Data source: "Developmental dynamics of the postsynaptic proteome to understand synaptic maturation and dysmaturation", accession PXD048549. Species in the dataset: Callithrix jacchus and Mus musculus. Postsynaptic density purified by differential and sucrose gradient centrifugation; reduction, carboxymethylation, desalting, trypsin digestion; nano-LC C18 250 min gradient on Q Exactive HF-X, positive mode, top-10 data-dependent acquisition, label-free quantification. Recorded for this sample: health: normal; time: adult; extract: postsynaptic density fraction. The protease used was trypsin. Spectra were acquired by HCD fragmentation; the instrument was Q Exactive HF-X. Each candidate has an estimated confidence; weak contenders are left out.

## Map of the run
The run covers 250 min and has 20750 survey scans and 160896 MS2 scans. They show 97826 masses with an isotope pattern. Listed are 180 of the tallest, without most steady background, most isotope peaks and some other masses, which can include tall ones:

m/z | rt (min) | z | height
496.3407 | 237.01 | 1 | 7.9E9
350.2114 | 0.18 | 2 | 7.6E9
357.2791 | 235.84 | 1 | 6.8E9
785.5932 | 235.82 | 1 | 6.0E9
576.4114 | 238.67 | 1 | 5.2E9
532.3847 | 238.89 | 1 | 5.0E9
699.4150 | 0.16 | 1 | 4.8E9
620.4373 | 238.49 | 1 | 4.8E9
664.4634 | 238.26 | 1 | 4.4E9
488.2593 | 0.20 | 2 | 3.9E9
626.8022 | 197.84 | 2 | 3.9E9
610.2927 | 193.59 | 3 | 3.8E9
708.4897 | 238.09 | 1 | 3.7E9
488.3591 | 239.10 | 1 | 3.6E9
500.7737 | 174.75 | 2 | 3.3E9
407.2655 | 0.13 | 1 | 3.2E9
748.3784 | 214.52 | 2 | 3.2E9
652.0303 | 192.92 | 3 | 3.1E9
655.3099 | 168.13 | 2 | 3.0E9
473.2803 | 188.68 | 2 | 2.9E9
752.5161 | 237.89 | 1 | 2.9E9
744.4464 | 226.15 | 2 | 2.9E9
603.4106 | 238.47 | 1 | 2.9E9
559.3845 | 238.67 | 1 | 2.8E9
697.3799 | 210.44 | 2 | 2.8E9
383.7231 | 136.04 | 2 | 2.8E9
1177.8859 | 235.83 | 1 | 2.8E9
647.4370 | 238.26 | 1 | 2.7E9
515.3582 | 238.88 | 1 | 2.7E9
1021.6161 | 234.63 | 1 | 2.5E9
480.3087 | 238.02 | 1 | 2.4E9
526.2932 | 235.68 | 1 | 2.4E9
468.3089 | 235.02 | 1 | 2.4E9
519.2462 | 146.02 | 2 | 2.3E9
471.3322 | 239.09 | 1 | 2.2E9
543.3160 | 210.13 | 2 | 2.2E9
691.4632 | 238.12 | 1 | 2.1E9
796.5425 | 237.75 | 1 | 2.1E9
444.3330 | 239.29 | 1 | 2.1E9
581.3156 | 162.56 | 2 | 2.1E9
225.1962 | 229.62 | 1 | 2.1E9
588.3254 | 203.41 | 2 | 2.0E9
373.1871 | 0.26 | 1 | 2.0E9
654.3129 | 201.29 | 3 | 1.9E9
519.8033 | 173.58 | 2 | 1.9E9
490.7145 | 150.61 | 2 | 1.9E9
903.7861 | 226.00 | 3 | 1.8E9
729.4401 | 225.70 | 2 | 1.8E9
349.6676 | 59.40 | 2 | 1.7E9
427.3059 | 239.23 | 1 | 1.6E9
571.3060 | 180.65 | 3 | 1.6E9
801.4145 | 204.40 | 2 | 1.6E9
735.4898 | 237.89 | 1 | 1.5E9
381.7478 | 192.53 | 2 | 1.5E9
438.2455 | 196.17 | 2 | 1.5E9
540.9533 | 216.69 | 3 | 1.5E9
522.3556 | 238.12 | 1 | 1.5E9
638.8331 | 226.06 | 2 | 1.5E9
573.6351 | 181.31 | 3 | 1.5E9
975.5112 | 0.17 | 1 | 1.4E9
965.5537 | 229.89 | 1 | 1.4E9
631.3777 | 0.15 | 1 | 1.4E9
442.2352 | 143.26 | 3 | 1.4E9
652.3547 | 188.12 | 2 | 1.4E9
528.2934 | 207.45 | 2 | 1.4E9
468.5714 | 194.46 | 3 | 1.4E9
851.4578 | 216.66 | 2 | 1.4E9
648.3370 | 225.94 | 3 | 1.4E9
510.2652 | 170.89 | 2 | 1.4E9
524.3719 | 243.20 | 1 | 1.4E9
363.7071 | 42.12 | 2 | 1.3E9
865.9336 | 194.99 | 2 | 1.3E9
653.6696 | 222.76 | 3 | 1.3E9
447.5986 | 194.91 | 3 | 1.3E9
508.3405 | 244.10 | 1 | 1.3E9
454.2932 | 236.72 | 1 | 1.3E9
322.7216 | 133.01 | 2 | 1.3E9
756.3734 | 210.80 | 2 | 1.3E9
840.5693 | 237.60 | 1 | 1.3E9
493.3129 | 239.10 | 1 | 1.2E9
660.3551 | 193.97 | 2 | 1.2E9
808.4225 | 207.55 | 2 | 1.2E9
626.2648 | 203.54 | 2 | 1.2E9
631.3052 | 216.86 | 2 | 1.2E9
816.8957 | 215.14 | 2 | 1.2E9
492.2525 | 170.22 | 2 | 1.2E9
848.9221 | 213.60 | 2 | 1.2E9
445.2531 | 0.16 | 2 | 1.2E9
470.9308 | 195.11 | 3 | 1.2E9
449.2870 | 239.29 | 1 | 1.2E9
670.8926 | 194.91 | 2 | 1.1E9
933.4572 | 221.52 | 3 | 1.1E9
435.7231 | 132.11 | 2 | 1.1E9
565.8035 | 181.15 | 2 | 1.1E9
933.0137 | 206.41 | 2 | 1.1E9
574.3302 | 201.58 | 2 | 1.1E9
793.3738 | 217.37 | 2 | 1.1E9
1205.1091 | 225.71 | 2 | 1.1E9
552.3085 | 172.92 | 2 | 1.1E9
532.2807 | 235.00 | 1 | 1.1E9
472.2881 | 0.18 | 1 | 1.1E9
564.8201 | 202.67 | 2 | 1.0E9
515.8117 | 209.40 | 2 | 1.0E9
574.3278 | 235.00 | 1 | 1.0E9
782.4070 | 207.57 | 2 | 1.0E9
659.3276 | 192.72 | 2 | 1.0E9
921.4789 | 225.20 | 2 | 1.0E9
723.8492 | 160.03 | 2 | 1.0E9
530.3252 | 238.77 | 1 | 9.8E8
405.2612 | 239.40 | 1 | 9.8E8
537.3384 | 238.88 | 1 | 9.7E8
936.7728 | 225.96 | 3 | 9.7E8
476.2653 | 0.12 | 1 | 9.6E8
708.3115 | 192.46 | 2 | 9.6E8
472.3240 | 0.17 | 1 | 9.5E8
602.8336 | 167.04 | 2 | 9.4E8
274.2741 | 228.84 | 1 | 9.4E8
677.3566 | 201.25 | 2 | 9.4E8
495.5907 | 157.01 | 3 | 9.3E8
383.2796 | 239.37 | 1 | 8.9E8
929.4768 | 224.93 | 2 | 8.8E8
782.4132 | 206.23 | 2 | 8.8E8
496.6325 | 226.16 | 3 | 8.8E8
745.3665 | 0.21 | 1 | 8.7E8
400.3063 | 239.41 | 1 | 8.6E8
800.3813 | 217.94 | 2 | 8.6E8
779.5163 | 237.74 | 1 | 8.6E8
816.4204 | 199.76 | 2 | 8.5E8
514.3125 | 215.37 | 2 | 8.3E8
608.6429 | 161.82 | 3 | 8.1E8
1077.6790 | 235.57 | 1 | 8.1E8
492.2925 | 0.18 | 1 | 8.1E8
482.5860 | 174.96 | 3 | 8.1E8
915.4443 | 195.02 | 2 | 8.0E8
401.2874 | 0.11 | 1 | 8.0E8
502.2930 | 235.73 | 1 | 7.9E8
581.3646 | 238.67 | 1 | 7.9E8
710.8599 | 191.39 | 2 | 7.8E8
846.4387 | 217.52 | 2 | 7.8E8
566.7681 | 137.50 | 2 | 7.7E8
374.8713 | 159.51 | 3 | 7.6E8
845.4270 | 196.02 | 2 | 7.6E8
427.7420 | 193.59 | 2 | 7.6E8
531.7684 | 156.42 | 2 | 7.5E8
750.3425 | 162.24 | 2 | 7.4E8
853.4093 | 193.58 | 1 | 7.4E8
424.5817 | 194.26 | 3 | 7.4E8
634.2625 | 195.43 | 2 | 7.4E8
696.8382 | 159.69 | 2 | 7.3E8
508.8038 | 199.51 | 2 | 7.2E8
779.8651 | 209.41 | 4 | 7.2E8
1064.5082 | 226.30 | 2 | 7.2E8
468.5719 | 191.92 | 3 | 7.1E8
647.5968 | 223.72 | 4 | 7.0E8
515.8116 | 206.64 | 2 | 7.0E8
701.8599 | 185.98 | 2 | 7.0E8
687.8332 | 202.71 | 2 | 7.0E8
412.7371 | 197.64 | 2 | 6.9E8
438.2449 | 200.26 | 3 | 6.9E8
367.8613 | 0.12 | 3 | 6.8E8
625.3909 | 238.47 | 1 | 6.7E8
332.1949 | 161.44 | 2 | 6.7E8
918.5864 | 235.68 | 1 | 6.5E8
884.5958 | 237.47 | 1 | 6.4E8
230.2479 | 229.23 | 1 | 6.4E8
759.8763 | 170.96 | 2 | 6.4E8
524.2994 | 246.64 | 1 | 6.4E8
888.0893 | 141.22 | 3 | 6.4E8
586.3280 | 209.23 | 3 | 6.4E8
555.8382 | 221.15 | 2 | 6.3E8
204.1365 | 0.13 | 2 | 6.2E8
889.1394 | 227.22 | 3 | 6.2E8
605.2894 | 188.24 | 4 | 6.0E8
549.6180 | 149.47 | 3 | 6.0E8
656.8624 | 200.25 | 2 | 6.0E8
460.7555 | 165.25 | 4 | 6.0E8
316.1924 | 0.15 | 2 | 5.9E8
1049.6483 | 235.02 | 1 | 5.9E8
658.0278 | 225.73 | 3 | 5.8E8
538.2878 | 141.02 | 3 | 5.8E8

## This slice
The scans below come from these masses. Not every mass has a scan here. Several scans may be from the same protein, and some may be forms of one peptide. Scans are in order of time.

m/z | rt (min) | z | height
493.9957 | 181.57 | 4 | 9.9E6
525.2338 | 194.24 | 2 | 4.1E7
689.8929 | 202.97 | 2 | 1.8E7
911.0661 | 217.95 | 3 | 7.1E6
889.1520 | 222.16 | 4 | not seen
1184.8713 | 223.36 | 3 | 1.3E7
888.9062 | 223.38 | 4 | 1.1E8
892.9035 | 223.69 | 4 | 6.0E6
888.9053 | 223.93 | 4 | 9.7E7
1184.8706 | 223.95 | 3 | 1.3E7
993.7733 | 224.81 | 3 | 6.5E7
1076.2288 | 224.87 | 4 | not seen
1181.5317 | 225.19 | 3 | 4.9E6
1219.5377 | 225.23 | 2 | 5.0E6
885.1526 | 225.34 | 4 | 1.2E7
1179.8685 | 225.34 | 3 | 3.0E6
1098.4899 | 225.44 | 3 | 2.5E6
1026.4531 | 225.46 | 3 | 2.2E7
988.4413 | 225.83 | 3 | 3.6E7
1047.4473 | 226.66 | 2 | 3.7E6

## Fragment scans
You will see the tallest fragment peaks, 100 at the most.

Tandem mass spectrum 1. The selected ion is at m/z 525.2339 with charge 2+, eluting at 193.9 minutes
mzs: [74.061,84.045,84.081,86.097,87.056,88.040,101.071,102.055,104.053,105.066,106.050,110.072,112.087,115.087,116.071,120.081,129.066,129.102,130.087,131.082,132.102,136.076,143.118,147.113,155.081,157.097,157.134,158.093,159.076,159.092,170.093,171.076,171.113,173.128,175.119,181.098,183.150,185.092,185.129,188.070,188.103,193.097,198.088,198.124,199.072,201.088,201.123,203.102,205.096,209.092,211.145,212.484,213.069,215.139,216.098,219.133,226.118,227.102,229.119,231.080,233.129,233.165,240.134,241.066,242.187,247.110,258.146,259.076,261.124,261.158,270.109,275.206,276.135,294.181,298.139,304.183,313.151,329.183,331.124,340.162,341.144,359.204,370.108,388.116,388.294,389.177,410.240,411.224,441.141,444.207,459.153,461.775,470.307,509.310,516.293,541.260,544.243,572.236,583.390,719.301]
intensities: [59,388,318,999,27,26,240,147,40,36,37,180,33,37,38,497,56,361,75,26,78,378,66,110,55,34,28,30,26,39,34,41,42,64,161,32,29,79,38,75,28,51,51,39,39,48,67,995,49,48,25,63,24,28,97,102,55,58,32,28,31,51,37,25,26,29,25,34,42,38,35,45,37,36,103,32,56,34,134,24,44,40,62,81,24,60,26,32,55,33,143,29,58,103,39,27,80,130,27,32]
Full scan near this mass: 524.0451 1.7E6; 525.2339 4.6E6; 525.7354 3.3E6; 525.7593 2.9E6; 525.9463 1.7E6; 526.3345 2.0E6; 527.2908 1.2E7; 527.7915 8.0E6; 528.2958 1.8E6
Fragment matches: 84.045 (imm(E-H2O)), 86.097 (imm(L/I)), 88.040 (y1-H2O), 101.071 (imm(Q)), 102.055 (imm(E)), 106.050 (y1), 120.081 (imm(F)), 185.092 (y2-H2O), 203.102 (y2), 231.080 (a2), 241.066 (b2-H2O), 259.076 (b2), 298.139 (int PEA), 313.151 (y3-H2O), 370.108 (b3-H2O), 388.116 (b3), 411.224 (int PEAL), 441.141 (b4-H2O), 459.153 (b4), 544.243 (a5), 572.236 (b5), 719.301 (b6)
Peptide matches: {"C(cm)PEALFQPS": 0.50, "C(cm)PEAIFQPS": 0.50}
The I/L forms fit the peaks equally well.
Source protein: Actin, cytoplasmic 2 (Actg1, P63260, Mus musculus) (or a close relative)

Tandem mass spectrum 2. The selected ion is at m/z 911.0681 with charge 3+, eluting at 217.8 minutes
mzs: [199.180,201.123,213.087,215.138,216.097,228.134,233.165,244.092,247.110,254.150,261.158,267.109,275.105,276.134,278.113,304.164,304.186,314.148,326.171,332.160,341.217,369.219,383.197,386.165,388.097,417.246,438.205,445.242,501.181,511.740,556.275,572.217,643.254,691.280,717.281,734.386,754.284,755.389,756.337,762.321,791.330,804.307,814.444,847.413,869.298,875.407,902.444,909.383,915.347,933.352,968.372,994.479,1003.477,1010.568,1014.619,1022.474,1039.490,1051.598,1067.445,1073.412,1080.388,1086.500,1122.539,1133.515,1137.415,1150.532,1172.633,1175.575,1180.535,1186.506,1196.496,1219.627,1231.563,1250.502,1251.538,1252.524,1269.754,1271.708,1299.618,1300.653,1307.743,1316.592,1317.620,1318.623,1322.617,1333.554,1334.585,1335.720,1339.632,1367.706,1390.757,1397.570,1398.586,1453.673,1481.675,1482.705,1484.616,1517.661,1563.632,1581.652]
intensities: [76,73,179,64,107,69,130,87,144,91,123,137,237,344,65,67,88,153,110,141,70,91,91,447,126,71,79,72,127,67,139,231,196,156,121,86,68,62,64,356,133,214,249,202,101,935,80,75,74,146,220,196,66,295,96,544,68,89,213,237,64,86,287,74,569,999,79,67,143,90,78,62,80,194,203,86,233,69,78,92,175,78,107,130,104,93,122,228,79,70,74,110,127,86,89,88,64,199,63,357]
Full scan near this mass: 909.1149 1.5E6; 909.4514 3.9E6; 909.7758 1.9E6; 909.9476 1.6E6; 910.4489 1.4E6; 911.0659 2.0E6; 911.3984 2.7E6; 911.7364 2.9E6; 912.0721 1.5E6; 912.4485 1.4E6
Fragment matches: 314.148 (int PSF-H2O), 332.160 (int PSF), 386.165 (y3), 438.205 (b7^2), 445.242 (int PSFL), 511.740 (b8^2), 556.275 (y5), 691.280 (b5), 717.281 (y6), 756.337 (y20^3), 762.321 (b6), 791.330 (y14^2), 804.307 (y7), 847.413 (a7), 875.407 (b7), 915.347 (y8-H2O), 933.352 (y8), 994.479 (a8), 1022.474 (b8), 1073.412 (y10-CH4SO), 1080.388 (y9), 1122.539 (a9), 1133.515 (b9-NH3), 1137.415 (y10), 1150.532 (b9), 1186.506 (y11-CH4SO), 1250.502 (y11), 1316.592 (b11-H2O), 1397.570 (y12), 1481.675 (b12), 1484.616 (y13), 1517.661 (y14-CH4SO), 1563.632 (y14-H2O), 1581.652 (y14)
Peptide matches: {"FRC(cm)PEALFQPSFLGM(ox)ESC(cm)GIHET": 0.99}
Source protein: Actin, cytoplasmic 2 (Actg1, P63260, Mus musculus) (or a close relative)

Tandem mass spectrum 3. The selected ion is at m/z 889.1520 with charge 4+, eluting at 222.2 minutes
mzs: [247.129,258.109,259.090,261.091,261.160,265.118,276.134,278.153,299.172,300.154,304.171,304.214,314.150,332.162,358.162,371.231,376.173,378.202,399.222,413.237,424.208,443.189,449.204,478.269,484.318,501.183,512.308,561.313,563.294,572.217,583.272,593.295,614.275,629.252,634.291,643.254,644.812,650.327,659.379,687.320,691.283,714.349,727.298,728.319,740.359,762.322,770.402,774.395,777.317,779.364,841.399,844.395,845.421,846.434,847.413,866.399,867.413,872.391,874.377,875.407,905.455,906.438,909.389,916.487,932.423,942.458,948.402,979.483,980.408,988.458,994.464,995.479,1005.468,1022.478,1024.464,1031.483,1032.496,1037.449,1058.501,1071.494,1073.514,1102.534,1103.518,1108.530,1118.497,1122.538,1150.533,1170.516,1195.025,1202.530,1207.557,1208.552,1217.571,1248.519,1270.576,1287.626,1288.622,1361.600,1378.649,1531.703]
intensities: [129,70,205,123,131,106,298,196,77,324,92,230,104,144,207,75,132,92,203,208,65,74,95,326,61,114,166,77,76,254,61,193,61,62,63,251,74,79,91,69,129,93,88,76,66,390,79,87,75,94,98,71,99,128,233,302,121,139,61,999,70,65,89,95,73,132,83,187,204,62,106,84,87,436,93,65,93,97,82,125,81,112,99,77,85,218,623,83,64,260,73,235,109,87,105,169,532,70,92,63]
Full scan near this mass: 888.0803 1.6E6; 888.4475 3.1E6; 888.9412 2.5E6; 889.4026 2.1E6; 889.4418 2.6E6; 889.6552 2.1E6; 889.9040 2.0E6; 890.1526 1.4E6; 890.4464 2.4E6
Relative to scan 2, the neutral mass is about 822.40 Da heavier. The peaks in common include that scan's b5, b6, b7, b8 and b9. Shifted by that mass, divided by the ion's charge: that scan's y3 to 1208.552 (y10 here), y5 to 1378.649 (y12 here), y14^2 to 1202.530 (y21^2 here).
Fragment matches: 278.153 (y2), 314.150 (int PSF-H2O), 332.162 (int PSF), 478.269 (y4), 593.295 (y5), 691.283 (b5), 740.359 (y6), 762.322 (b6), 841.399 (y7), 847.413 (a7), 875.407 (b7), 942.458 (y8), 948.402 (y17-CH4SO^2), 980.408 (y17^2), 1022.478 (b8), 1071.494 (y9), 1122.538 (a9), 1150.533 (b9), 1202.530 (y21^2), 1208.552 (y10), 1378.649 (y12)
Peptide matches: {"FRC(cm)PEALFQPSFLGM(ox)ESC(cm)GIHETTFN(deam)SIMK": 0.99}
Source protein: Actin, cytoplasmic 2 (Actg1, P63260, Mus musculus) (or a close relative)

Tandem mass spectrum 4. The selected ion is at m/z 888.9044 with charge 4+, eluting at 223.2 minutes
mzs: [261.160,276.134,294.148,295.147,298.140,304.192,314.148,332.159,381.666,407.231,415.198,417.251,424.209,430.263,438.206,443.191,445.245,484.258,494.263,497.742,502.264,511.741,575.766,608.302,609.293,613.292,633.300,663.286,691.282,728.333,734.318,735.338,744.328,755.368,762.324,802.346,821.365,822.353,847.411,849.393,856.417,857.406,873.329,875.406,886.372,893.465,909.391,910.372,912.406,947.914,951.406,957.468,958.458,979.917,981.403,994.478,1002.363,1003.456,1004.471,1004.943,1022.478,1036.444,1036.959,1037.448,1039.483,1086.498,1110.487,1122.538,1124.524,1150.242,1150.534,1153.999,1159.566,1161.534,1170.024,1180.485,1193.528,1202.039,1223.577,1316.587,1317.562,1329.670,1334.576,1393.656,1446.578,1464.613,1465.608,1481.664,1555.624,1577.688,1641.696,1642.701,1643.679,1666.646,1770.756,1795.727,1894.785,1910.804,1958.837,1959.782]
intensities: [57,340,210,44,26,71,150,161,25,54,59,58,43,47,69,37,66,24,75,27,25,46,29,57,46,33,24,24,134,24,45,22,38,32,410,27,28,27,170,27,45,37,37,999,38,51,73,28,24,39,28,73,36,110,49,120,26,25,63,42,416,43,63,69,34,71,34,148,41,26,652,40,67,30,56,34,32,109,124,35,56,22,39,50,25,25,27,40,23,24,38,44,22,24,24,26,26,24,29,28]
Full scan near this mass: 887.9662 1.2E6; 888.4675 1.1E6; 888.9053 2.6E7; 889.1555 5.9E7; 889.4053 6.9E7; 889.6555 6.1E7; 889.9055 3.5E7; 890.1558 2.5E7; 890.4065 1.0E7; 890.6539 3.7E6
Compared with scan 3, this peptide measures about 0.99 Da lighter. The peaks in common include scan 3's b5, b6, b7, b8 and b9. Shifted by that mass, divided by the ion's charge: scan 3's y17^2 to 979.917, y21^2 to 1202.039.
Fragment matches: 261.160 (int LF), 276.134 (int FQ), 294.148 (y2), 298.140 (int PEA), 314.148 (int PSF-H2O), 332.159 (int PSF), 381.666 (b6^2), 407.231 (y3), 430.263 (y4-CH4SO), 438.206 (b7^2), 445.245 (int PSFL), 494.263 (y4), 502.264 (int PSFLG), 511.741 (b8^2), 575.766 (b9^2), 608.302 (y5), 663.286 (a5), 691.282 (b5), 755.368 (y6), 762.324 (b6), 821.365 (y14^2), 847.411 (a7), 856.417 (y7), 857.406 (b7-H2O), 875.406 (b7), 893.465 (y8-CH4SO), 947.914 (b16-NH3^2), 951.406 (y16^2), 957.468 (y8), 979.917 (y17^2), 994.478 (a8), 1004.471 (b8-H2O), 1022.478 (b8), 1036.444 (y18^2), 1086.498 (y9), 1122.538 (a9), 1150.534 (b9), 1159.566 (y10-CH4SO), 1193.528 (y21-NH3^2), 1202.039 (y21^2), 1223.577 (y10), 1316.587 (b11-H2O), 1329.670 (y12-CH4SO), 1393.656 (y12), 1464.613 (b25-NH3^2), 1481.664 (b12), 1641.696 (y14), 1642.701 (y14+i), 1770.756 (y15), 1958.837 (y17)
Peptide matches: {"FRC(cm)PEALFQPSFLGMESC(cm)GIHETTFNSIM(ox)K": 0.99}
Source protein: Actin, cytoplasmic 2 (Actg1, P63260, Mus musculus) (or a close relative)

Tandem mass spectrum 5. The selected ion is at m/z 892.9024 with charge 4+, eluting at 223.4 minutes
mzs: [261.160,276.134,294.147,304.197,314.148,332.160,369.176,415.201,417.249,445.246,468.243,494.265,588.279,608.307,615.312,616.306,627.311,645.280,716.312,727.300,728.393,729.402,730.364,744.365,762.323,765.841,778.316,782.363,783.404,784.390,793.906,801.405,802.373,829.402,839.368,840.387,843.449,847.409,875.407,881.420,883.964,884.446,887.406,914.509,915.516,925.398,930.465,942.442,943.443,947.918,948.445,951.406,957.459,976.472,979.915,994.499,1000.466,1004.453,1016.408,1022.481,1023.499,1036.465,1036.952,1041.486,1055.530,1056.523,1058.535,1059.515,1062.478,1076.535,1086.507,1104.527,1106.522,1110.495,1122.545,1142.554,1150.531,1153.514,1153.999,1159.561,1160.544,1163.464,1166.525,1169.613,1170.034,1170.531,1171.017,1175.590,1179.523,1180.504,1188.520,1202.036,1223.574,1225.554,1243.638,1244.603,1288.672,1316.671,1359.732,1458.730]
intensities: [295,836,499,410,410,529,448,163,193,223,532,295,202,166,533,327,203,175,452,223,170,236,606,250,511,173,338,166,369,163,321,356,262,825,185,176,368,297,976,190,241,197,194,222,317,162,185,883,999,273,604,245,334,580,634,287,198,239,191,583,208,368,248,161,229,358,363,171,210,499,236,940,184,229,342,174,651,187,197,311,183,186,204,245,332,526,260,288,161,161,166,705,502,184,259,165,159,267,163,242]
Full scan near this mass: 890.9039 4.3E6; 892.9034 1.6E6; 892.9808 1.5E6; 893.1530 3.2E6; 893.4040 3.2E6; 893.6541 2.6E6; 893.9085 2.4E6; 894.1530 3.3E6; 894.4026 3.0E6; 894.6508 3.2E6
Relative to scan 4, this peptide measures about 15.99 Da heavier. Shared peaks include that scan's b8, b9, y2, y4, y5, y8, y9 and y10.
Fragment matches: 294.147 (y2), 494.265 (y4), 608.307 (y5), 762.323 (b6), 847.409 (a7), 875.407 (b7), 957.459 (y8), 1004.453 (b8-H2O), 1022.481 (b8), 1086.507 (y9), 1122.545 (a9), 1150.531 (b9), 1223.574 (y10)
Peptide matches: {"FRC(cm)PEALFQPSFLGM(ox)ESC(cm)GIHETTFNSIM(ox)K": 0.75, "FRC(cm)PEALFQP(ox)SFLGMESC(cm)GIHETTFNSIM(ox)K": 0.15}
The site of the modification is ambiguous.
Source protein: Actin, cytoplasmic 2 (Actg1, P63260, Mus musculus) (or a close relative)

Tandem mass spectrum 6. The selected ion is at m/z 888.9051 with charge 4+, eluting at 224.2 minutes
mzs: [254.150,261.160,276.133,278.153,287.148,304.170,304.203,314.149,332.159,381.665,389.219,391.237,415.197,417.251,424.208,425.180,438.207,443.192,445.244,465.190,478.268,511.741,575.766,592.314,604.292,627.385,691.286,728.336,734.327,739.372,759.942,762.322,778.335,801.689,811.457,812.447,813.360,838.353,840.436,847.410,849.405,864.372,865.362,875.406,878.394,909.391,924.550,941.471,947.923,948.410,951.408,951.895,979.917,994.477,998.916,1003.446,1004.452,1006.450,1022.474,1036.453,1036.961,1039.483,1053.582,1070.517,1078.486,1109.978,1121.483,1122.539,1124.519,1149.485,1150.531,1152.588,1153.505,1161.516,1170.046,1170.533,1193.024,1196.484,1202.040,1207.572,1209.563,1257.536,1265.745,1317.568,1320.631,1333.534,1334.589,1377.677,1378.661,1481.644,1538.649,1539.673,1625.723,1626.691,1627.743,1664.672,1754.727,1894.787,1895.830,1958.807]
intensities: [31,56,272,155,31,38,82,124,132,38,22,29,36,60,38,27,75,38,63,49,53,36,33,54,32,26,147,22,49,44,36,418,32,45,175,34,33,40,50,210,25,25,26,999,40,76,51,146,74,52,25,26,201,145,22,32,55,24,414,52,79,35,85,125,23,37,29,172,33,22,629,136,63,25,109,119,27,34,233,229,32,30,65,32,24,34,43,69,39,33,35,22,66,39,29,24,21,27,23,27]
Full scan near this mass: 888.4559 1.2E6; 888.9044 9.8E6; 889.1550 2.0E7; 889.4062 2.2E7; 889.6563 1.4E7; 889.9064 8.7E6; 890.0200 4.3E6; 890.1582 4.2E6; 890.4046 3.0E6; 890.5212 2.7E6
The same precursor as scan 4. A modification may sit on another residue here, which would move the fragments between the two sites. The peaks in common include that scan's b8^2, b9, b9^2, y16^2, y17, y17^2, y18^2 and y21^2.
Fragment matches: 261.160 (int LF), 276.133 (int FQ), 278.153 (y2), 287.148 (b2-NH3), 314.149 (int PSF-H2O), 332.159 (int PSF), 381.665 (b6^2), 389.219 (int LFQ), 391.237 (y3), 438.207 (b7^2), 445.244 (int PSFL), 465.190 (b3), 478.268 (y4), 511.741 (b8^2), 575.766 (b9^2), 592.314 (y5), 604.292 (y10^2), 691.286 (b5), 734.327 (a6), 739.372 (y6), 762.322 (b6), 801.689 (y21^3), 813.360 (y14^2), 840.436 (y7), 847.410 (a7), 875.406 (b7), 941.471 (y8), 947.923 (y17-CH4SO^2), 951.408 (y16^2), 979.917 (y17^2), 994.477 (a8), 1004.452 (b8-H2O), 1022.474 (b8), 1036.453 (y18^2), 1036.961 (y18^2+i), 1070.517 (y9), 1122.539 (a9), 1150.531 (b9), 1153.505 (y20^2), 1193.024 (y21-H2O^2), 1202.040 (y21^2), 1207.572 (y10), 1257.536 (y22-NH3^2), 1377.677 (y12), 1625.723 (y14), 1958.807 (y17)
Peptide matches: {"FRC(cm)PEALFQPSFLGM(ox)ESC(cm)GIHETTFNSIMK": 0.99}
Source protein: Actin, cytoplasmic 2 (Actg1, P63260, Mus musculus) (or a close relative)

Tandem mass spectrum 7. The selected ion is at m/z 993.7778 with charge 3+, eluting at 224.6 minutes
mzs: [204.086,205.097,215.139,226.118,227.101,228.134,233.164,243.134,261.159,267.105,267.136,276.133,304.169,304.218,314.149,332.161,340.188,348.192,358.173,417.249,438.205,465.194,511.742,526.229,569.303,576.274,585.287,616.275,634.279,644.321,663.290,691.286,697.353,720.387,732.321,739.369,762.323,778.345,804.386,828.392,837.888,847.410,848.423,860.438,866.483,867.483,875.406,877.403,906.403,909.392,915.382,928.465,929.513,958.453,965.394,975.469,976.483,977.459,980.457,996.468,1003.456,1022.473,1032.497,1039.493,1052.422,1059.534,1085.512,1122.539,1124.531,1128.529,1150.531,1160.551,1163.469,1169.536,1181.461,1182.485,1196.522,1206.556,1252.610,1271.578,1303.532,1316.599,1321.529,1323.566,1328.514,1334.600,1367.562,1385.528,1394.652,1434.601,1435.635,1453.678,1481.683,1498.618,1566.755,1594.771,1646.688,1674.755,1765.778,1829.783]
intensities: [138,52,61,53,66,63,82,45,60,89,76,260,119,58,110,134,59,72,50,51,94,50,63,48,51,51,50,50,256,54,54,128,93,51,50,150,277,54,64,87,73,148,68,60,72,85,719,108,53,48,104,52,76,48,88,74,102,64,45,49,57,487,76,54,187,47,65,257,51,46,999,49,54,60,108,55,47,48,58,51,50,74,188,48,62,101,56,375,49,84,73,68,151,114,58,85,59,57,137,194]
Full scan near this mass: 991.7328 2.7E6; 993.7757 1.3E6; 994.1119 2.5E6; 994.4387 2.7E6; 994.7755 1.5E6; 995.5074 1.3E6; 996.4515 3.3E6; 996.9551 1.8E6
Relative to scan 2, this peptide measures about 248.13 Da heavier. The peaks in common include that scan's b5, b6, b7, b7^2, b8, b8^2, b9 and b12. Shifted by that mass: scan 2's y3 to 634.279 (y5 here), y5 to 804.386 (y7 here), y6 to 965.394 (y8 here), y7 to 1052.422 (y9 here), y8 to 1181.461 (y10 here).
Fragment matches: 226.118 (int QP), 227.101 (int PE), 233.164 (int LF-CO), 261.159 (int LF), 267.136 (y2), 276.133 (int FQ), 314.149 (int PSF-H2O), 332.161 (int PSF), 348.192 (int SFL), 438.205 (b7^2), 465.194 (b3), 511.742 (b8^2), 616.275 (y5-H2O), 634.279 (y5), 663.290 (a5), 691.286 (b5), 762.323 (b6), 804.386 (y7), 847.410 (a7), 875.406 (b7), 915.382 (y16^2), 965.394 (y8), 1022.473 (b8), 1052.422 (y9), 1122.539 (a9), 1150.531 (b9), 1163.469 (y10-H2O), 1181.461 (y10), 1316.599 (b11-H2O), 1321.529 (y12-CH4SO), 1328.514 (y11), 1334.600 (b11), 1385.528 (y12), 1481.683 (b12), 1498.618 (y13), 1594.771 (b13), 1765.778 (y16-CH4SO), 1829.783 (y16)
Peptide matches: {"FRC(cm)PEALFQPSFLGM(ox)ESC(cm)GIHETTF": 0.99}
Source protein: Actin, cytoplasmic 2 (Actg1, P63260, Mus musculus) (or a close relative)

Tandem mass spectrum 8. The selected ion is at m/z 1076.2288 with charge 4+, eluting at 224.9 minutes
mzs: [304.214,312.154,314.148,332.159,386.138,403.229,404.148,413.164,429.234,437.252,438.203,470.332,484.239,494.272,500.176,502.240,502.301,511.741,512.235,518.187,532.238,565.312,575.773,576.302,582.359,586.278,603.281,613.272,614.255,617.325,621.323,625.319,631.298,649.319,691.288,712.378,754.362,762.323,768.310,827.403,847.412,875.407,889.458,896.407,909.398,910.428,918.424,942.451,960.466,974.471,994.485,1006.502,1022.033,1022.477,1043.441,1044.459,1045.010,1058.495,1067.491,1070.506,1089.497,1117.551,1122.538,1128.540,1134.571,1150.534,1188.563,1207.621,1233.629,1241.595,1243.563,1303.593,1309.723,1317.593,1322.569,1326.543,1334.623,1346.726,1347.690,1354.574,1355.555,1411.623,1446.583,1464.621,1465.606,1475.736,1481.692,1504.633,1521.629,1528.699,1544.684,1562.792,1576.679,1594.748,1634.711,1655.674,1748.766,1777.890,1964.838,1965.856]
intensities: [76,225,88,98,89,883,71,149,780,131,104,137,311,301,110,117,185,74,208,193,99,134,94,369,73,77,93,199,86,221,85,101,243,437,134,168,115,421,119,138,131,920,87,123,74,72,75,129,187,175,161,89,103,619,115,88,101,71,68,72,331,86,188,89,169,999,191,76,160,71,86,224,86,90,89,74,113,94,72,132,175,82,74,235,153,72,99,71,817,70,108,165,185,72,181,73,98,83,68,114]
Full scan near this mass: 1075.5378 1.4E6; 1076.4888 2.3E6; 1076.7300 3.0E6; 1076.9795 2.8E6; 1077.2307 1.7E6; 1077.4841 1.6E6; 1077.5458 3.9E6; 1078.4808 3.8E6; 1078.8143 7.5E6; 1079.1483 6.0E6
Fragment matches: 314.148 (int PSF-H2O), 332.159 (int PSF), 403.229 (y3), 438.203 (b7^2), 502.240 (y12^3), 502.301 (y4), 511.741 (b8^2), 575.773 (b9^2), 613.272 (y10-H2O^2), 617.325 (y5), 691.288 (b5), 762.323 (b6), 768.310 (y6), 847.412 (a7), 875.407 (b7), 896.407 (y7), 909.398 (y15-H2O^2), 918.424 (y15^2), 994.485 (a8), 1022.477 (b8), 1043.441 (y8), 1122.538 (a9), 1150.534 (b9), 1243.563 (y10), 1317.593 (b11-NH3), 1322.569 (y23-CH4SO^2), 1334.623 (b11), 1354.574 (y23^2), 1464.621 (b25-NH3^2), 1481.692 (b12), 1521.629 (b26-NH3^2), 1544.684 (y27-CH4SO^2), 1576.679 (y27^2), 1594.748 (b13)
Peptide matches: {"FRC(cm)PEALFQPSFLGMESC(cm)GIHETTFNSIM(ox)KC(triox)DVDIR": 0.40}
Source protein: Actin, cytoplasmic 2 (Actg1, P63260, Mus musculus) (or a close relative), if the peptide is right

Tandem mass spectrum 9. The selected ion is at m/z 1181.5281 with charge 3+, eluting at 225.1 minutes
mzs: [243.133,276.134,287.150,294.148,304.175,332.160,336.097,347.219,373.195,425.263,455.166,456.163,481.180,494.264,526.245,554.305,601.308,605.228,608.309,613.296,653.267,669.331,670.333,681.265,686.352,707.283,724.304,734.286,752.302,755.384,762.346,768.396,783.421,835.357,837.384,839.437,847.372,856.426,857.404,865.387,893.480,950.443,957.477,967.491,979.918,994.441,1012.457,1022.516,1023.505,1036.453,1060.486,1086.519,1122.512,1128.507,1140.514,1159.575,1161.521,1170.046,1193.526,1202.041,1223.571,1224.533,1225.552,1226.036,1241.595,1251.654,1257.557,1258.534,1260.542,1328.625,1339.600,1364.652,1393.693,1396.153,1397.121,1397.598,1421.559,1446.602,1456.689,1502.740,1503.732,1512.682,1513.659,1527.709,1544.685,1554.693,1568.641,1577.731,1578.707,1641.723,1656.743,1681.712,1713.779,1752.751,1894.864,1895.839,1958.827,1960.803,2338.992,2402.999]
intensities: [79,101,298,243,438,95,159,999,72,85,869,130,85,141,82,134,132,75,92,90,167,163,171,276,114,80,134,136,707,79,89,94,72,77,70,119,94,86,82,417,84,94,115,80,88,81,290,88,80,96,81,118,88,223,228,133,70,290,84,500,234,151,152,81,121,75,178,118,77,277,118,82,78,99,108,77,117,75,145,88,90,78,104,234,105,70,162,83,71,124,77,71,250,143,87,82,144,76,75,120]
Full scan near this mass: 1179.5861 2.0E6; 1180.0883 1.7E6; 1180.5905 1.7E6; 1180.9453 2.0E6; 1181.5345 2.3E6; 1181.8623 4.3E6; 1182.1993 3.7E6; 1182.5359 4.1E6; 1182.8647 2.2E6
Relative to scan 4, this peptide measures about 10.03 Da lighter. The peaks in common include scan 4's y8, y9, y10, y14, y17, y17^2, y18^2 and y21^2. Moved by the same mass: scan 4's b5 to 681.265, b6 to 752.302, b7 to 865.387, b8 to 1012.457, b9 to 1140.514.
Fragment matches: 276.134 (int FQ), 287.150 (b2-NH3), 294.148 (y2), 304.175 (b2), 332.160 (int PSF), 455.166 (b3), 494.264 (y4), 608.309 (y5), 653.267 (a5), 681.265 (b5), 686.352 (int PEALFQ), 724.304 (a6), 734.286 (b6-H2O), 752.302 (b6), 755.384 (y6), 847.372 (b7-H2O), 856.426 (y7), 865.387 (b7), 957.477 (y8), 979.918 (y17^2), 994.441 (b8-H2O), 1012.457 (b8), 1022.516 (y9-CH4SO), 1036.453 (y18^2), 1086.519 (y9), 1122.512 (b9-H2O), 1140.514 (b9), 1159.575 (y10-CH4SO), 1193.526 (y21-NH3^2), 1202.041 (y21^2), 1223.571 (y10), 1257.557 (y22-NH3^2), 1339.600 (y23^2), 1393.693 (y12), 1396.153 (y24^2), 1554.693 (y13), 1577.731 (y14-CH4SO), 1641.723 (y14), 1752.751 (y15-H2O), 1958.827 (y17)
Peptide matches: {"FRC(triox)PEALFQPSFLGMESC(cm)GIHETTFNSIM(ox)K": 0.90}
Source protein: Actin, cytoplasmic 2 (Actg1, P63260, Mus musculus) (or a close relative)

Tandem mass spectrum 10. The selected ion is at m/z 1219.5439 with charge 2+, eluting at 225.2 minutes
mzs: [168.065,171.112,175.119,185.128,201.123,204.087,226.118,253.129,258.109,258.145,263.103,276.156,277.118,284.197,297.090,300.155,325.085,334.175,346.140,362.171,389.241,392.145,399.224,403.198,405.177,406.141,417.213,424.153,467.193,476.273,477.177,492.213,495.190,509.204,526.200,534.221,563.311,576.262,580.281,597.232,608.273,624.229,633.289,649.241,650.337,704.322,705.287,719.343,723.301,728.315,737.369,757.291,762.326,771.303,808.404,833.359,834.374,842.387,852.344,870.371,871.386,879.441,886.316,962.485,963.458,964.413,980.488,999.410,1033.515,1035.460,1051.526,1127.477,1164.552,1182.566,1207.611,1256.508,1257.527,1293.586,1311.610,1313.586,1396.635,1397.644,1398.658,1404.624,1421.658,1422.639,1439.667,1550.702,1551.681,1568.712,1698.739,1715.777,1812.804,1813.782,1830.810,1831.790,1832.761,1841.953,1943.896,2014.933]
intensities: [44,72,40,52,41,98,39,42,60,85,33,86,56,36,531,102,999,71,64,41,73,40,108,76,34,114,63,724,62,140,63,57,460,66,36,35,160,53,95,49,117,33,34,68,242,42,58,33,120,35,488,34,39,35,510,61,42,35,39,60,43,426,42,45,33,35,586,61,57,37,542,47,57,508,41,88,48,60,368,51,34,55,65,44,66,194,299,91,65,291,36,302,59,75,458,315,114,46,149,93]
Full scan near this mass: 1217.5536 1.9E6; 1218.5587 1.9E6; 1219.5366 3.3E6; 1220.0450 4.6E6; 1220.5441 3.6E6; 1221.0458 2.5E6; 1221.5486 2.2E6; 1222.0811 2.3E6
Fragment matches: 171.112 (int VA), 185.128 (int AL), 201.123 (int SL), 258.109 (int EQ), 258.145 (y2-H2O), 263.103 (int DF), 276.156 (y2), 277.118 (int FE), 284.197 (int VAL), 297.090 (a2), 300.155 (int ALD), 325.085 (b2), 334.175 (int YVA), 389.241 (y3), 392.145 (int DFE), 399.224 (int VALD), 405.177 (int FEQ), 406.141 (b3-H2O), 424.153 (b3), 467.193 (a4), 476.273 (y4), 477.177 (b4-H2O), 495.190 (b4), 534.221 (int FEQE), 580.281 (a5), 608.273 (b5), 650.337 (y6), 705.287 (b6-H2O), 723.301 (b6), 737.369 (y7), 808.404 (y8), 870.371 (b7), 879.441 (y9), 962.485 (y10-H2O), 963.458 (y10-NH3), 980.488 (y10), 999.410 (b8), 1033.515 (y11-H2O), 1051.526 (y11), 1127.477 (b9), 1164.552 (y12-H2O), 1182.566 (y12), 1256.508 (b10), 1293.586 (y13-H2O), 1311.610 (y13), 1421.658 (y14-H2O), 1422.639 (y14-NH3), 1439.667 (y14), 1550.702 (y15-H2O), 1551.681 (y15-NH3), 1568.712 (y15), 1698.739 (y16-NH3), 1715.777 (y16), 1812.804 (y17-H2O), 1813.782 (y17-NH3), 1830.810 (y17), 1943.896 (y18), 2014.933 (y19)
Peptide matches: {"C(cm)YVALDFEQEMATAASSSSLEK": 0.99}
Source protein: Actin, cytoplasmic 2 (Actg1, P63260, Mus musculus) (or a close relative)

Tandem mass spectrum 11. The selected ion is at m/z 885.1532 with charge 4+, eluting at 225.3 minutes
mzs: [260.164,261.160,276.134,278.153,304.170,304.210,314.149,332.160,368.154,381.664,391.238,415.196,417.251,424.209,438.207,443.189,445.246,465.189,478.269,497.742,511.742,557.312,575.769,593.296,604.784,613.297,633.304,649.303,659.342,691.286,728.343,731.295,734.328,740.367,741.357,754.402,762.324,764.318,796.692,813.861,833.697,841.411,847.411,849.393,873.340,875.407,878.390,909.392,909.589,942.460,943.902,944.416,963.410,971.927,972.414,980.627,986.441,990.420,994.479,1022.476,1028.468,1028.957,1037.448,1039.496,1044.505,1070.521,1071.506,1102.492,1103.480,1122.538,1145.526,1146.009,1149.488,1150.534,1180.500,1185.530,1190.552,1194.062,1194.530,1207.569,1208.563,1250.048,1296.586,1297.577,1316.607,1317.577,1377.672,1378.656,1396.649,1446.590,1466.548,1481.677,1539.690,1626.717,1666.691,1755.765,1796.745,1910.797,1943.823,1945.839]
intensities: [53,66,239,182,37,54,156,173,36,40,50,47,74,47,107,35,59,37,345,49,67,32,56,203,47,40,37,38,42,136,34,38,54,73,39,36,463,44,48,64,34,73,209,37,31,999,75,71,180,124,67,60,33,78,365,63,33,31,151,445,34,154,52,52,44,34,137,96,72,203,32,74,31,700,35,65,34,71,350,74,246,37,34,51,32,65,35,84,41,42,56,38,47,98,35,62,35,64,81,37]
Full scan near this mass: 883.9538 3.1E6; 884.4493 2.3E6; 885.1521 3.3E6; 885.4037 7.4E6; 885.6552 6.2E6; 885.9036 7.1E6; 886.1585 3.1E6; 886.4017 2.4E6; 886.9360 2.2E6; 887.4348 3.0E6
Compared with scan 3, the neutral mass is about 16.00 Da lighter. The peaks in common include scan 3's y4, y5, y6, y7, y8, y9, y10 and y12. Moved by the same mass, divided by the ion's charge: scan 3's y17^2 to 972.414, y21^2 to 1194.530.
Fragment matches: 261.160 (int LF), 276.134 (int FQ), 278.153 (y2), 314.149 (int PSF-H2O), 332.160 (int PSF), 368.154 (int HET), 381.664 (b6^2), 391.238 (y3), 438.207 (b7^2), 445.246 (int PSFL), 465.189 (b3), 478.269 (y4), 511.742 (b8^2), 575.769 (b9^2), 593.296 (y5), 604.784 (y10^2), 633.304 (int PSFLGM), 691.286 (b5), 734.328 (a6), 740.367 (y6), 741.357 (b12^2), 762.324 (b6), 796.692 (y21^3), 813.861 (y14^2), 841.411 (y7), 847.411 (a7), 875.407 (b7), 878.390 (y15^2), 942.460 (y8), 943.902 (y16^2), 963.410 (y17-H2O^2), 972.414 (y17^2), 994.479 (a8), 1022.476 (b8), 1028.957 (y18^2), 1071.506 (y9), 1102.492 (y19^2), 1122.538 (a9), 1146.009 (y20^2), 1150.534 (b9), 1185.530 (y21-H2O^2), 1190.552 (y10-H2O), 1194.530 (y21^2), 1208.563 (y10), 1250.048 (y22-NH3^2), 1316.607 (b11-H2O), 1317.577 (b11-NH3), 1378.656 (y12), 1481.677 (b12), 1539.690 (y13), 1626.717 (y14), 1755.765 (y15), 1943.823 (y17)
Peptide matches: {"FRC(cm)PEALFQPSFLGMESC(cm)GIHETTFN(deam)SIMK": 0.99}
Source protein: Actin, cytoplasmic 2 (Actg1, P63260, Mus musculus) (or a close relative)

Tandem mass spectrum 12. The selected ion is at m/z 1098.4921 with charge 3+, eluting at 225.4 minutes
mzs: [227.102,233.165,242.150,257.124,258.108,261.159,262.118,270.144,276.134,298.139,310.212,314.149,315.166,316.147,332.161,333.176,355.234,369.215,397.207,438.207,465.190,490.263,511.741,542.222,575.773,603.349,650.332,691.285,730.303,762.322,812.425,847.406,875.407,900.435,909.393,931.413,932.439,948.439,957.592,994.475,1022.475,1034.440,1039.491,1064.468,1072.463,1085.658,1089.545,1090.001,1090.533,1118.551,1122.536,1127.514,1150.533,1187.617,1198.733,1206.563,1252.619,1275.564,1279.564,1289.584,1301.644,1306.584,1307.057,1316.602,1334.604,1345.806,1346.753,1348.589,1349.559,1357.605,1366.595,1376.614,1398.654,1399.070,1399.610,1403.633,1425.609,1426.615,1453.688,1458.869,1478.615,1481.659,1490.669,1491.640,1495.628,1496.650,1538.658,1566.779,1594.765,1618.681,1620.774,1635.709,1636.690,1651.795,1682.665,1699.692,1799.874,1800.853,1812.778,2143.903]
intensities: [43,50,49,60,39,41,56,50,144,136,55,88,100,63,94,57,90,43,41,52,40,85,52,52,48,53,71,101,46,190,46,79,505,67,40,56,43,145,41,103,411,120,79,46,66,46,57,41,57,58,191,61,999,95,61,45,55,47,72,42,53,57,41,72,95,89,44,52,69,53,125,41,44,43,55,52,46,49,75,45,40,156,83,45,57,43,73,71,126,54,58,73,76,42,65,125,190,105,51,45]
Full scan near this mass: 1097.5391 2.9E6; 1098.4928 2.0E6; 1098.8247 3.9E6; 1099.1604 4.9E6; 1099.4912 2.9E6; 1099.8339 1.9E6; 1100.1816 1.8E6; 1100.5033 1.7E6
Against scan 4, the neutral mass is about 259.13 Da lighter. Recurring here: that scan's b5, b6, b7, b7^2, b8, b8^2, b9 and b9^2. Moved by the same mass, divided by the ion's charge: that scan's y17 to 1699.692 (y15 here), y21^2 to 1072.463 (y19^2 here).
Fragment matches: 227.102 (int PE), 233.165 (int LF-CO), 261.159 (int LF), 262.118 (int FN), 276.134 (int FQ), 298.139 (int PEA), 314.149 (int PSF-H2O), 315.166 (y3-H2O), 316.147 (y3-NH3), 332.161 (int PSF), 333.176 (y3), 438.207 (b7^2), 465.190 (b3), 511.741 (b8^2), 575.773 (b9^2), 691.285 (b5), 762.322 (b6), 847.406 (a7), 875.407 (b7), 931.413 (y8-NH3), 948.439 (y8), 994.475 (a8), 1022.475 (b8), 1072.463 (y19^2), 1118.551 (y10), 1122.536 (a9), 1150.533 (b9), 1279.564 (y11), 1316.602 (b11-H2O), 1334.604 (b11), 1348.589 (y12-H2O), 1349.559 (y12-NH3), 1357.605 (y24-H2O^2), 1366.595 (y12), 1478.615 (y13-NH3), 1495.628 (y13), 1566.779 (a13), 1594.765 (b13), 1651.795 (b14), 1682.665 (y15-NH3), 1699.692 (y15), 1812.778 (y16), 2143.903 (y19)
Peptide matches: {"FRC(cm)PEALFQPSFLGM(ox)ESC(cm)GIHETTFNSI": 0.99}
Source protein: Actin, cytoplasmic 2 (Actg1, P63260, Mus musculus) (or a close relative)

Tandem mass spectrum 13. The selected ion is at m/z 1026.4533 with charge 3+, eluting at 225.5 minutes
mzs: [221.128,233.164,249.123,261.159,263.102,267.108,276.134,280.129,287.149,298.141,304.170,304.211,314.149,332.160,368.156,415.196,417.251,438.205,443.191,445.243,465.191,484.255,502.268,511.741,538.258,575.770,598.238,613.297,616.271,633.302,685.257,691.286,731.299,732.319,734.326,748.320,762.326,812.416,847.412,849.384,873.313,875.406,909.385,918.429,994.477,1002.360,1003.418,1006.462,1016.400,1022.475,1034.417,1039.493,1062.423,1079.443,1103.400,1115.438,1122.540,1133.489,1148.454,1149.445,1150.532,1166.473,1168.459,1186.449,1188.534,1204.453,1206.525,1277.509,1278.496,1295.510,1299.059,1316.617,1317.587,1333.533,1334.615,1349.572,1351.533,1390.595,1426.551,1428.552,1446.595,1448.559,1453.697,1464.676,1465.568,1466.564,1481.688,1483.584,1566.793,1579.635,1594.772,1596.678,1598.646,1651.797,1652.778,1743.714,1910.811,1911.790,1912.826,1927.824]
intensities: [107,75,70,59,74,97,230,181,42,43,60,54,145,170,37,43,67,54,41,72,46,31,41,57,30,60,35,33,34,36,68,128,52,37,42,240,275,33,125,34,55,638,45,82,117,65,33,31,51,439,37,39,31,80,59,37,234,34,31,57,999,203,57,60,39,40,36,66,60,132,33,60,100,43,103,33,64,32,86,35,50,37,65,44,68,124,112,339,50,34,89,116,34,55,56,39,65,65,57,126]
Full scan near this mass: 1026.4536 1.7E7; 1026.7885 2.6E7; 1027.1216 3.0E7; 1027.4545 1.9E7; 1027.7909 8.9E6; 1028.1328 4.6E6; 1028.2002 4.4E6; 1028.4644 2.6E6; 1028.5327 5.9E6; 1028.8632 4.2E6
Relative to scan 7, the neutral mass is about 98.03 Da heavier. Shared peaks include that scan's b7, b7^2, b8, b8^2, b9, b11, b12 and b13. Shifted by that mass: that scan's y11 to 1426.551 (y12 here), y12 to 1483.584 (y13 here), y13 to 1596.678 (y14 here), y16 to 1927.824 (y17 here).
Fragment matches: 221.128 (int TF-CO), 233.164 (int LF-CO), 249.123 (int TF), 261.159 (int LF), 263.102 (y2-NH3), 267.108 (int HE), 276.134 (int FQ), 280.129 (y2), 287.149 (b2-NH3), 298.141 (int PEA), 314.149 (int PSF-H2O), 332.160 (int PSF), 368.156 (int HET), 438.205 (b7^2), 445.243 (int PSFL), 465.191 (b3), 502.268 (int PSFLG), 511.741 (b8^2), 575.770 (b9^2), 633.302 (int PSFLGM), 691.286 (b5), 731.299 (y6-NH3), 734.326 (a6), 748.320 (y6), 762.326 (b6), 847.412 (a7), 875.406 (b7), 918.429 (y8), 994.477 (a8), 1022.475 (b8), 1062.423 (y9-NH3), 1079.443 (y9), 1122.540 (a9), 1148.454 (y10-H2O), 1149.445 (y10-NH3), 1150.532 (b9), 1166.473 (y10), 1277.509 (y11-H2O), 1278.496 (y11-NH3), 1295.510 (y11), 1316.617 (b11-H2O), 1317.587 (b11-NH3), 1334.615 (b11), 1390.595 (b24-H2O^2), 1426.551 (y12), 1453.697 (a12), 1464.676 (b12-NH3), 1465.568 (y13-H2O), 1466.564 (y13-NH3), 1481.688 (b12), 1483.584 (y13), 1579.635 (y14-NH3), 1594.772 (b13), 1596.678 (y14), 1651.797 (b14), 1743.714 (y15), 1910.811 (y17-NH3), 1927.824 (y17)
Peptide matches: {"FRC(cm)PEALFQPSFLGMESC(cm)GIHETTFN": 0.99}
Source protein: Actin, cytoplasmic 2 (Actg1, P63260, Mus musculus) (or a close relative)

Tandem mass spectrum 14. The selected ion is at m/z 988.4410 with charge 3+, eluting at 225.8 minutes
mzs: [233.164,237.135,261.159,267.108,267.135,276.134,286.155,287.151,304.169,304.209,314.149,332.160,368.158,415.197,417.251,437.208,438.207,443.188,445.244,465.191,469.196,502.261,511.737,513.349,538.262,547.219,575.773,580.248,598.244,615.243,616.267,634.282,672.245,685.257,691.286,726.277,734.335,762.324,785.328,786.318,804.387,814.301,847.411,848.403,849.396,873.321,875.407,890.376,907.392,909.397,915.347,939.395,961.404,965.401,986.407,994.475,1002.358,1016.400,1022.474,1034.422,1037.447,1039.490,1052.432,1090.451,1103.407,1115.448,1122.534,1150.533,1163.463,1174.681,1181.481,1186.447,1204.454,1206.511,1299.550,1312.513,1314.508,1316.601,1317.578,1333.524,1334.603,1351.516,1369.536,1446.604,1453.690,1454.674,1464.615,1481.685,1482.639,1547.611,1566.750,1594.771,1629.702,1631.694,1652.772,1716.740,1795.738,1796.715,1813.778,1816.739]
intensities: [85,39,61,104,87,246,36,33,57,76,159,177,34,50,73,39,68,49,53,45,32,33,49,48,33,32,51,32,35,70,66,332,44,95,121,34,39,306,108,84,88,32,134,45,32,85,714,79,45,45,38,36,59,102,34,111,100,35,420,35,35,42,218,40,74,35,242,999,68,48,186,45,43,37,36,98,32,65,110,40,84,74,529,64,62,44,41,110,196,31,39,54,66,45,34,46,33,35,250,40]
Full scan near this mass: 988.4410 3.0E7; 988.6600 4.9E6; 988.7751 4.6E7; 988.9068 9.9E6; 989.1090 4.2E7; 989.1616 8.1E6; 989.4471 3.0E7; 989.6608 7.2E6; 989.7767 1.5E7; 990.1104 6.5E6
Compared with scan 7, this peptide measures about 16.01 Da lighter. The peaks in common include scan 7's b12, b13, y2, y5, y7, y8, y9 and y10. Shifted by that mass, divided by the ion's charge: scan 7's y11 to 1312.513, y12 to 1369.536, y16 to 1813.778, y16^2 to 907.392.
Fragment matches: 233.164 (int LF-CO), 261.159 (int LF), 267.108 (int HE), 267.135 (y2), 276.134 (int FQ), 287.151 (b2-NH3), 314.149 (int PSF-H2O), 332.160 (int PSF), 368.158 (int HET), 438.207 (b7^2), 445.244 (int PSFL), 465.191 (b3), 511.737 (b8^2), 575.773 (b9^2), 616.267 (y5-H2O), 634.282 (y5), 691.286 (b5), 762.324 (b6), 804.387 (y7), 847.411 (a7), 875.407 (b7), 907.392 (y16^2), 965.401 (y8), 994.475 (a8), 1022.474 (b8), 1034.422 (y9-H2O), 1052.432 (y9), 1122.534 (a9), 1150.533 (b9), 1163.463 (y10-H2O), 1181.481 (y10), 1312.513 (y11), 1316.601 (b11-H2O), 1351.516 (y12-H2O), 1369.536 (y12), 1453.690 (a12), 1464.615 (y13-H2O), 1481.685 (b12), 1594.771 (b13), 1629.702 (y14), 1813.778 (y16)
Peptide matches: {"FRC(cm)PEALFQPSFLGMESC(cm)GIHETTF": 0.99}
Source protein: Actin, cytoplasmic 2 (Actg1, P63260, Mus musculus) (or a close relative)

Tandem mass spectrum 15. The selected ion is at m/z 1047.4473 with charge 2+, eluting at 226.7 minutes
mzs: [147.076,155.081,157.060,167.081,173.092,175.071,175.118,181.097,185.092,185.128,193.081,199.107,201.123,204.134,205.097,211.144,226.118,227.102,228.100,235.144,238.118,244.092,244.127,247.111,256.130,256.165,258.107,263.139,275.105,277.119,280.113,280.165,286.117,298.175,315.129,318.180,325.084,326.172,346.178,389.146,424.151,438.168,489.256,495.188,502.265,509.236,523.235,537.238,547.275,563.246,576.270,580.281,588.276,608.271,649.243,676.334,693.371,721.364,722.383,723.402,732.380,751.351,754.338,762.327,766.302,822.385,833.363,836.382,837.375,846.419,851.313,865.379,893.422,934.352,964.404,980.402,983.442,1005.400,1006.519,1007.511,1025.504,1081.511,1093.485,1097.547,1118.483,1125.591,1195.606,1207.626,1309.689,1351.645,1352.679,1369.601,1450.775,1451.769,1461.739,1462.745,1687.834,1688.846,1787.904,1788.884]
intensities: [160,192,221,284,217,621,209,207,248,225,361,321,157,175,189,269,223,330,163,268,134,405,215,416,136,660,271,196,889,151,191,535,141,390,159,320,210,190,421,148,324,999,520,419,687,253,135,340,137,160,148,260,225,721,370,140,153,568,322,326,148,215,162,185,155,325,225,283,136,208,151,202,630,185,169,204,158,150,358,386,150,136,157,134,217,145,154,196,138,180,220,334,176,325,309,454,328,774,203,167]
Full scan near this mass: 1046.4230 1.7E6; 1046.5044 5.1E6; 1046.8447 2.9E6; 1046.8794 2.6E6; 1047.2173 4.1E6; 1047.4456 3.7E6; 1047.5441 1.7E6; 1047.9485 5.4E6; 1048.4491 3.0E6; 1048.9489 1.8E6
Fragment matches: 175.071 (y2-H2O), 193.081 (y2), 226.118 (int ATA-H2O), 244.127 (int ATA), 247.111 (a2), 275.105 (b2), 280.113 (y3), 389.146 (int QEM), 424.151 (int C(cm)YV), 438.168 (b3), 495.188 (int C(cm)YVA), 523.235 (y6), 537.238 (b4), 580.281 (a5), 608.271 (b5), 721.364 (b6), 836.382 (b7), 964.404 (y10-H2O), 983.442 (b8), 1369.601 (b11)
Peptide matches: {"LC(cm)YVALDFEQEMATAASSS": 0.90}
Source protein: Actin, cytoplasmic 2 (Actg1, P63260, Mus musculus) (or a close relative)

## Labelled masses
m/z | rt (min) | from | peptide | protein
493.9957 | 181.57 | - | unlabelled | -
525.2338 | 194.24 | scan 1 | C(cm)PEALFQPS (I or L uncertain) | Actg1 (or a close relative)
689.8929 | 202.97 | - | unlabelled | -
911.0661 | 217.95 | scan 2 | FRC(cm)PEALFQPSFLGM(ox)ESC(cm)GIHET | Actg1 (or a close relative)
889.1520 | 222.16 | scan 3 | FRC(cm)PEALFQPSFLGM(ox)ESC(cm)GIHETTFN(deam)SIMK | Actg1 (or a close relative)
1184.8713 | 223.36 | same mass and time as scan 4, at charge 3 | FRC(cm)PEALFQPSFLGMESC(cm)GIHETTFNSIM(ox)K | Actg1 (or a close relative)
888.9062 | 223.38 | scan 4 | FRC(cm)PEALFQPSFLGMESC(cm)GIHETTFNSIM(ox)K | Actg1 (or a close relative)
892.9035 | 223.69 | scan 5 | FRC(cm)PEALFQPSFLGM(ox)ESC(cm)GIHETTFNSIM(ox)K (site uncertain) | Actg1 (or a close relative)
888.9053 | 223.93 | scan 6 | FRC(cm)PEALFQPSFLGM(ox)ESC(cm)GIHETTFNSIMK | Actg1 (or a close relative)
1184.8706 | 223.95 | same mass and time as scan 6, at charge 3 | FRC(cm)PEALFQPSFLGM(ox)ESC(cm)GIHETTFNSIMK | Actg1 (or a close relative)
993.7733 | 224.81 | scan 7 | FRC(cm)PEALFQPSFLGM(ox)ESC(cm)GIHETTF | Actg1 (or a close relative)
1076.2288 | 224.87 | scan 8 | FRC(cm)PEALFQPSFLGMESC(cm)GIHETTFNSIM(ox)KC(triox)DVDIR (only a guess) | Actg1 (or a close relative), if the peptide is right
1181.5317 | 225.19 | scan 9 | FRC(triox)PEALFQPSFLGMESC(cm)GIHETTFNSIM(ox)K | Actg1 (or a close relative)
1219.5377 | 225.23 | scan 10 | C(cm)YVALDFEQEMATAASSSSLEK | Actg1 (or a close relative)
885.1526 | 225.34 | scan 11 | FRC(cm)PEALFQPSFLGMESC(cm)GIHETTFN(deam)SIMK | Actg1 (or a close relative)
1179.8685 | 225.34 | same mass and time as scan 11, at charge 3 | FRC(cm)PEALFQPSFLGMESC(cm)GIHETTFN(deam)SIMK | Actg1 (or a close relative)
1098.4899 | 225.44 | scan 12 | FRC(cm)PEALFQPSFLGM(ox)ESC(cm)GIHETTFNSI | Actg1 (or a close relative)
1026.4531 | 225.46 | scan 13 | FRC(cm)PEALFQPSFLGMESC(cm)GIHETTFN | Actg1 (or a close relative)
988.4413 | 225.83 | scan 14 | FRC(cm)PEALFQPSFLGMESC(cm)GIHETTF | Actg1 (or a close relative)
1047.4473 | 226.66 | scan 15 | LC(cm)YVALDFEQEMATAASSS | Actg1 (or a close relative)

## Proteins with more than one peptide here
- Scans 1, 2, 3, 4, 5, 6, 7, 9, 10, 11, 12, 13, 14 and 15: 8 peptides of Actin, cytoplasmic 2 (Actg1, P63260, Mus musculus). These scans cover residues 216-238 and 255-284 of its 375 residues. Each could also come from a close relative. Scan 8 may belong here too.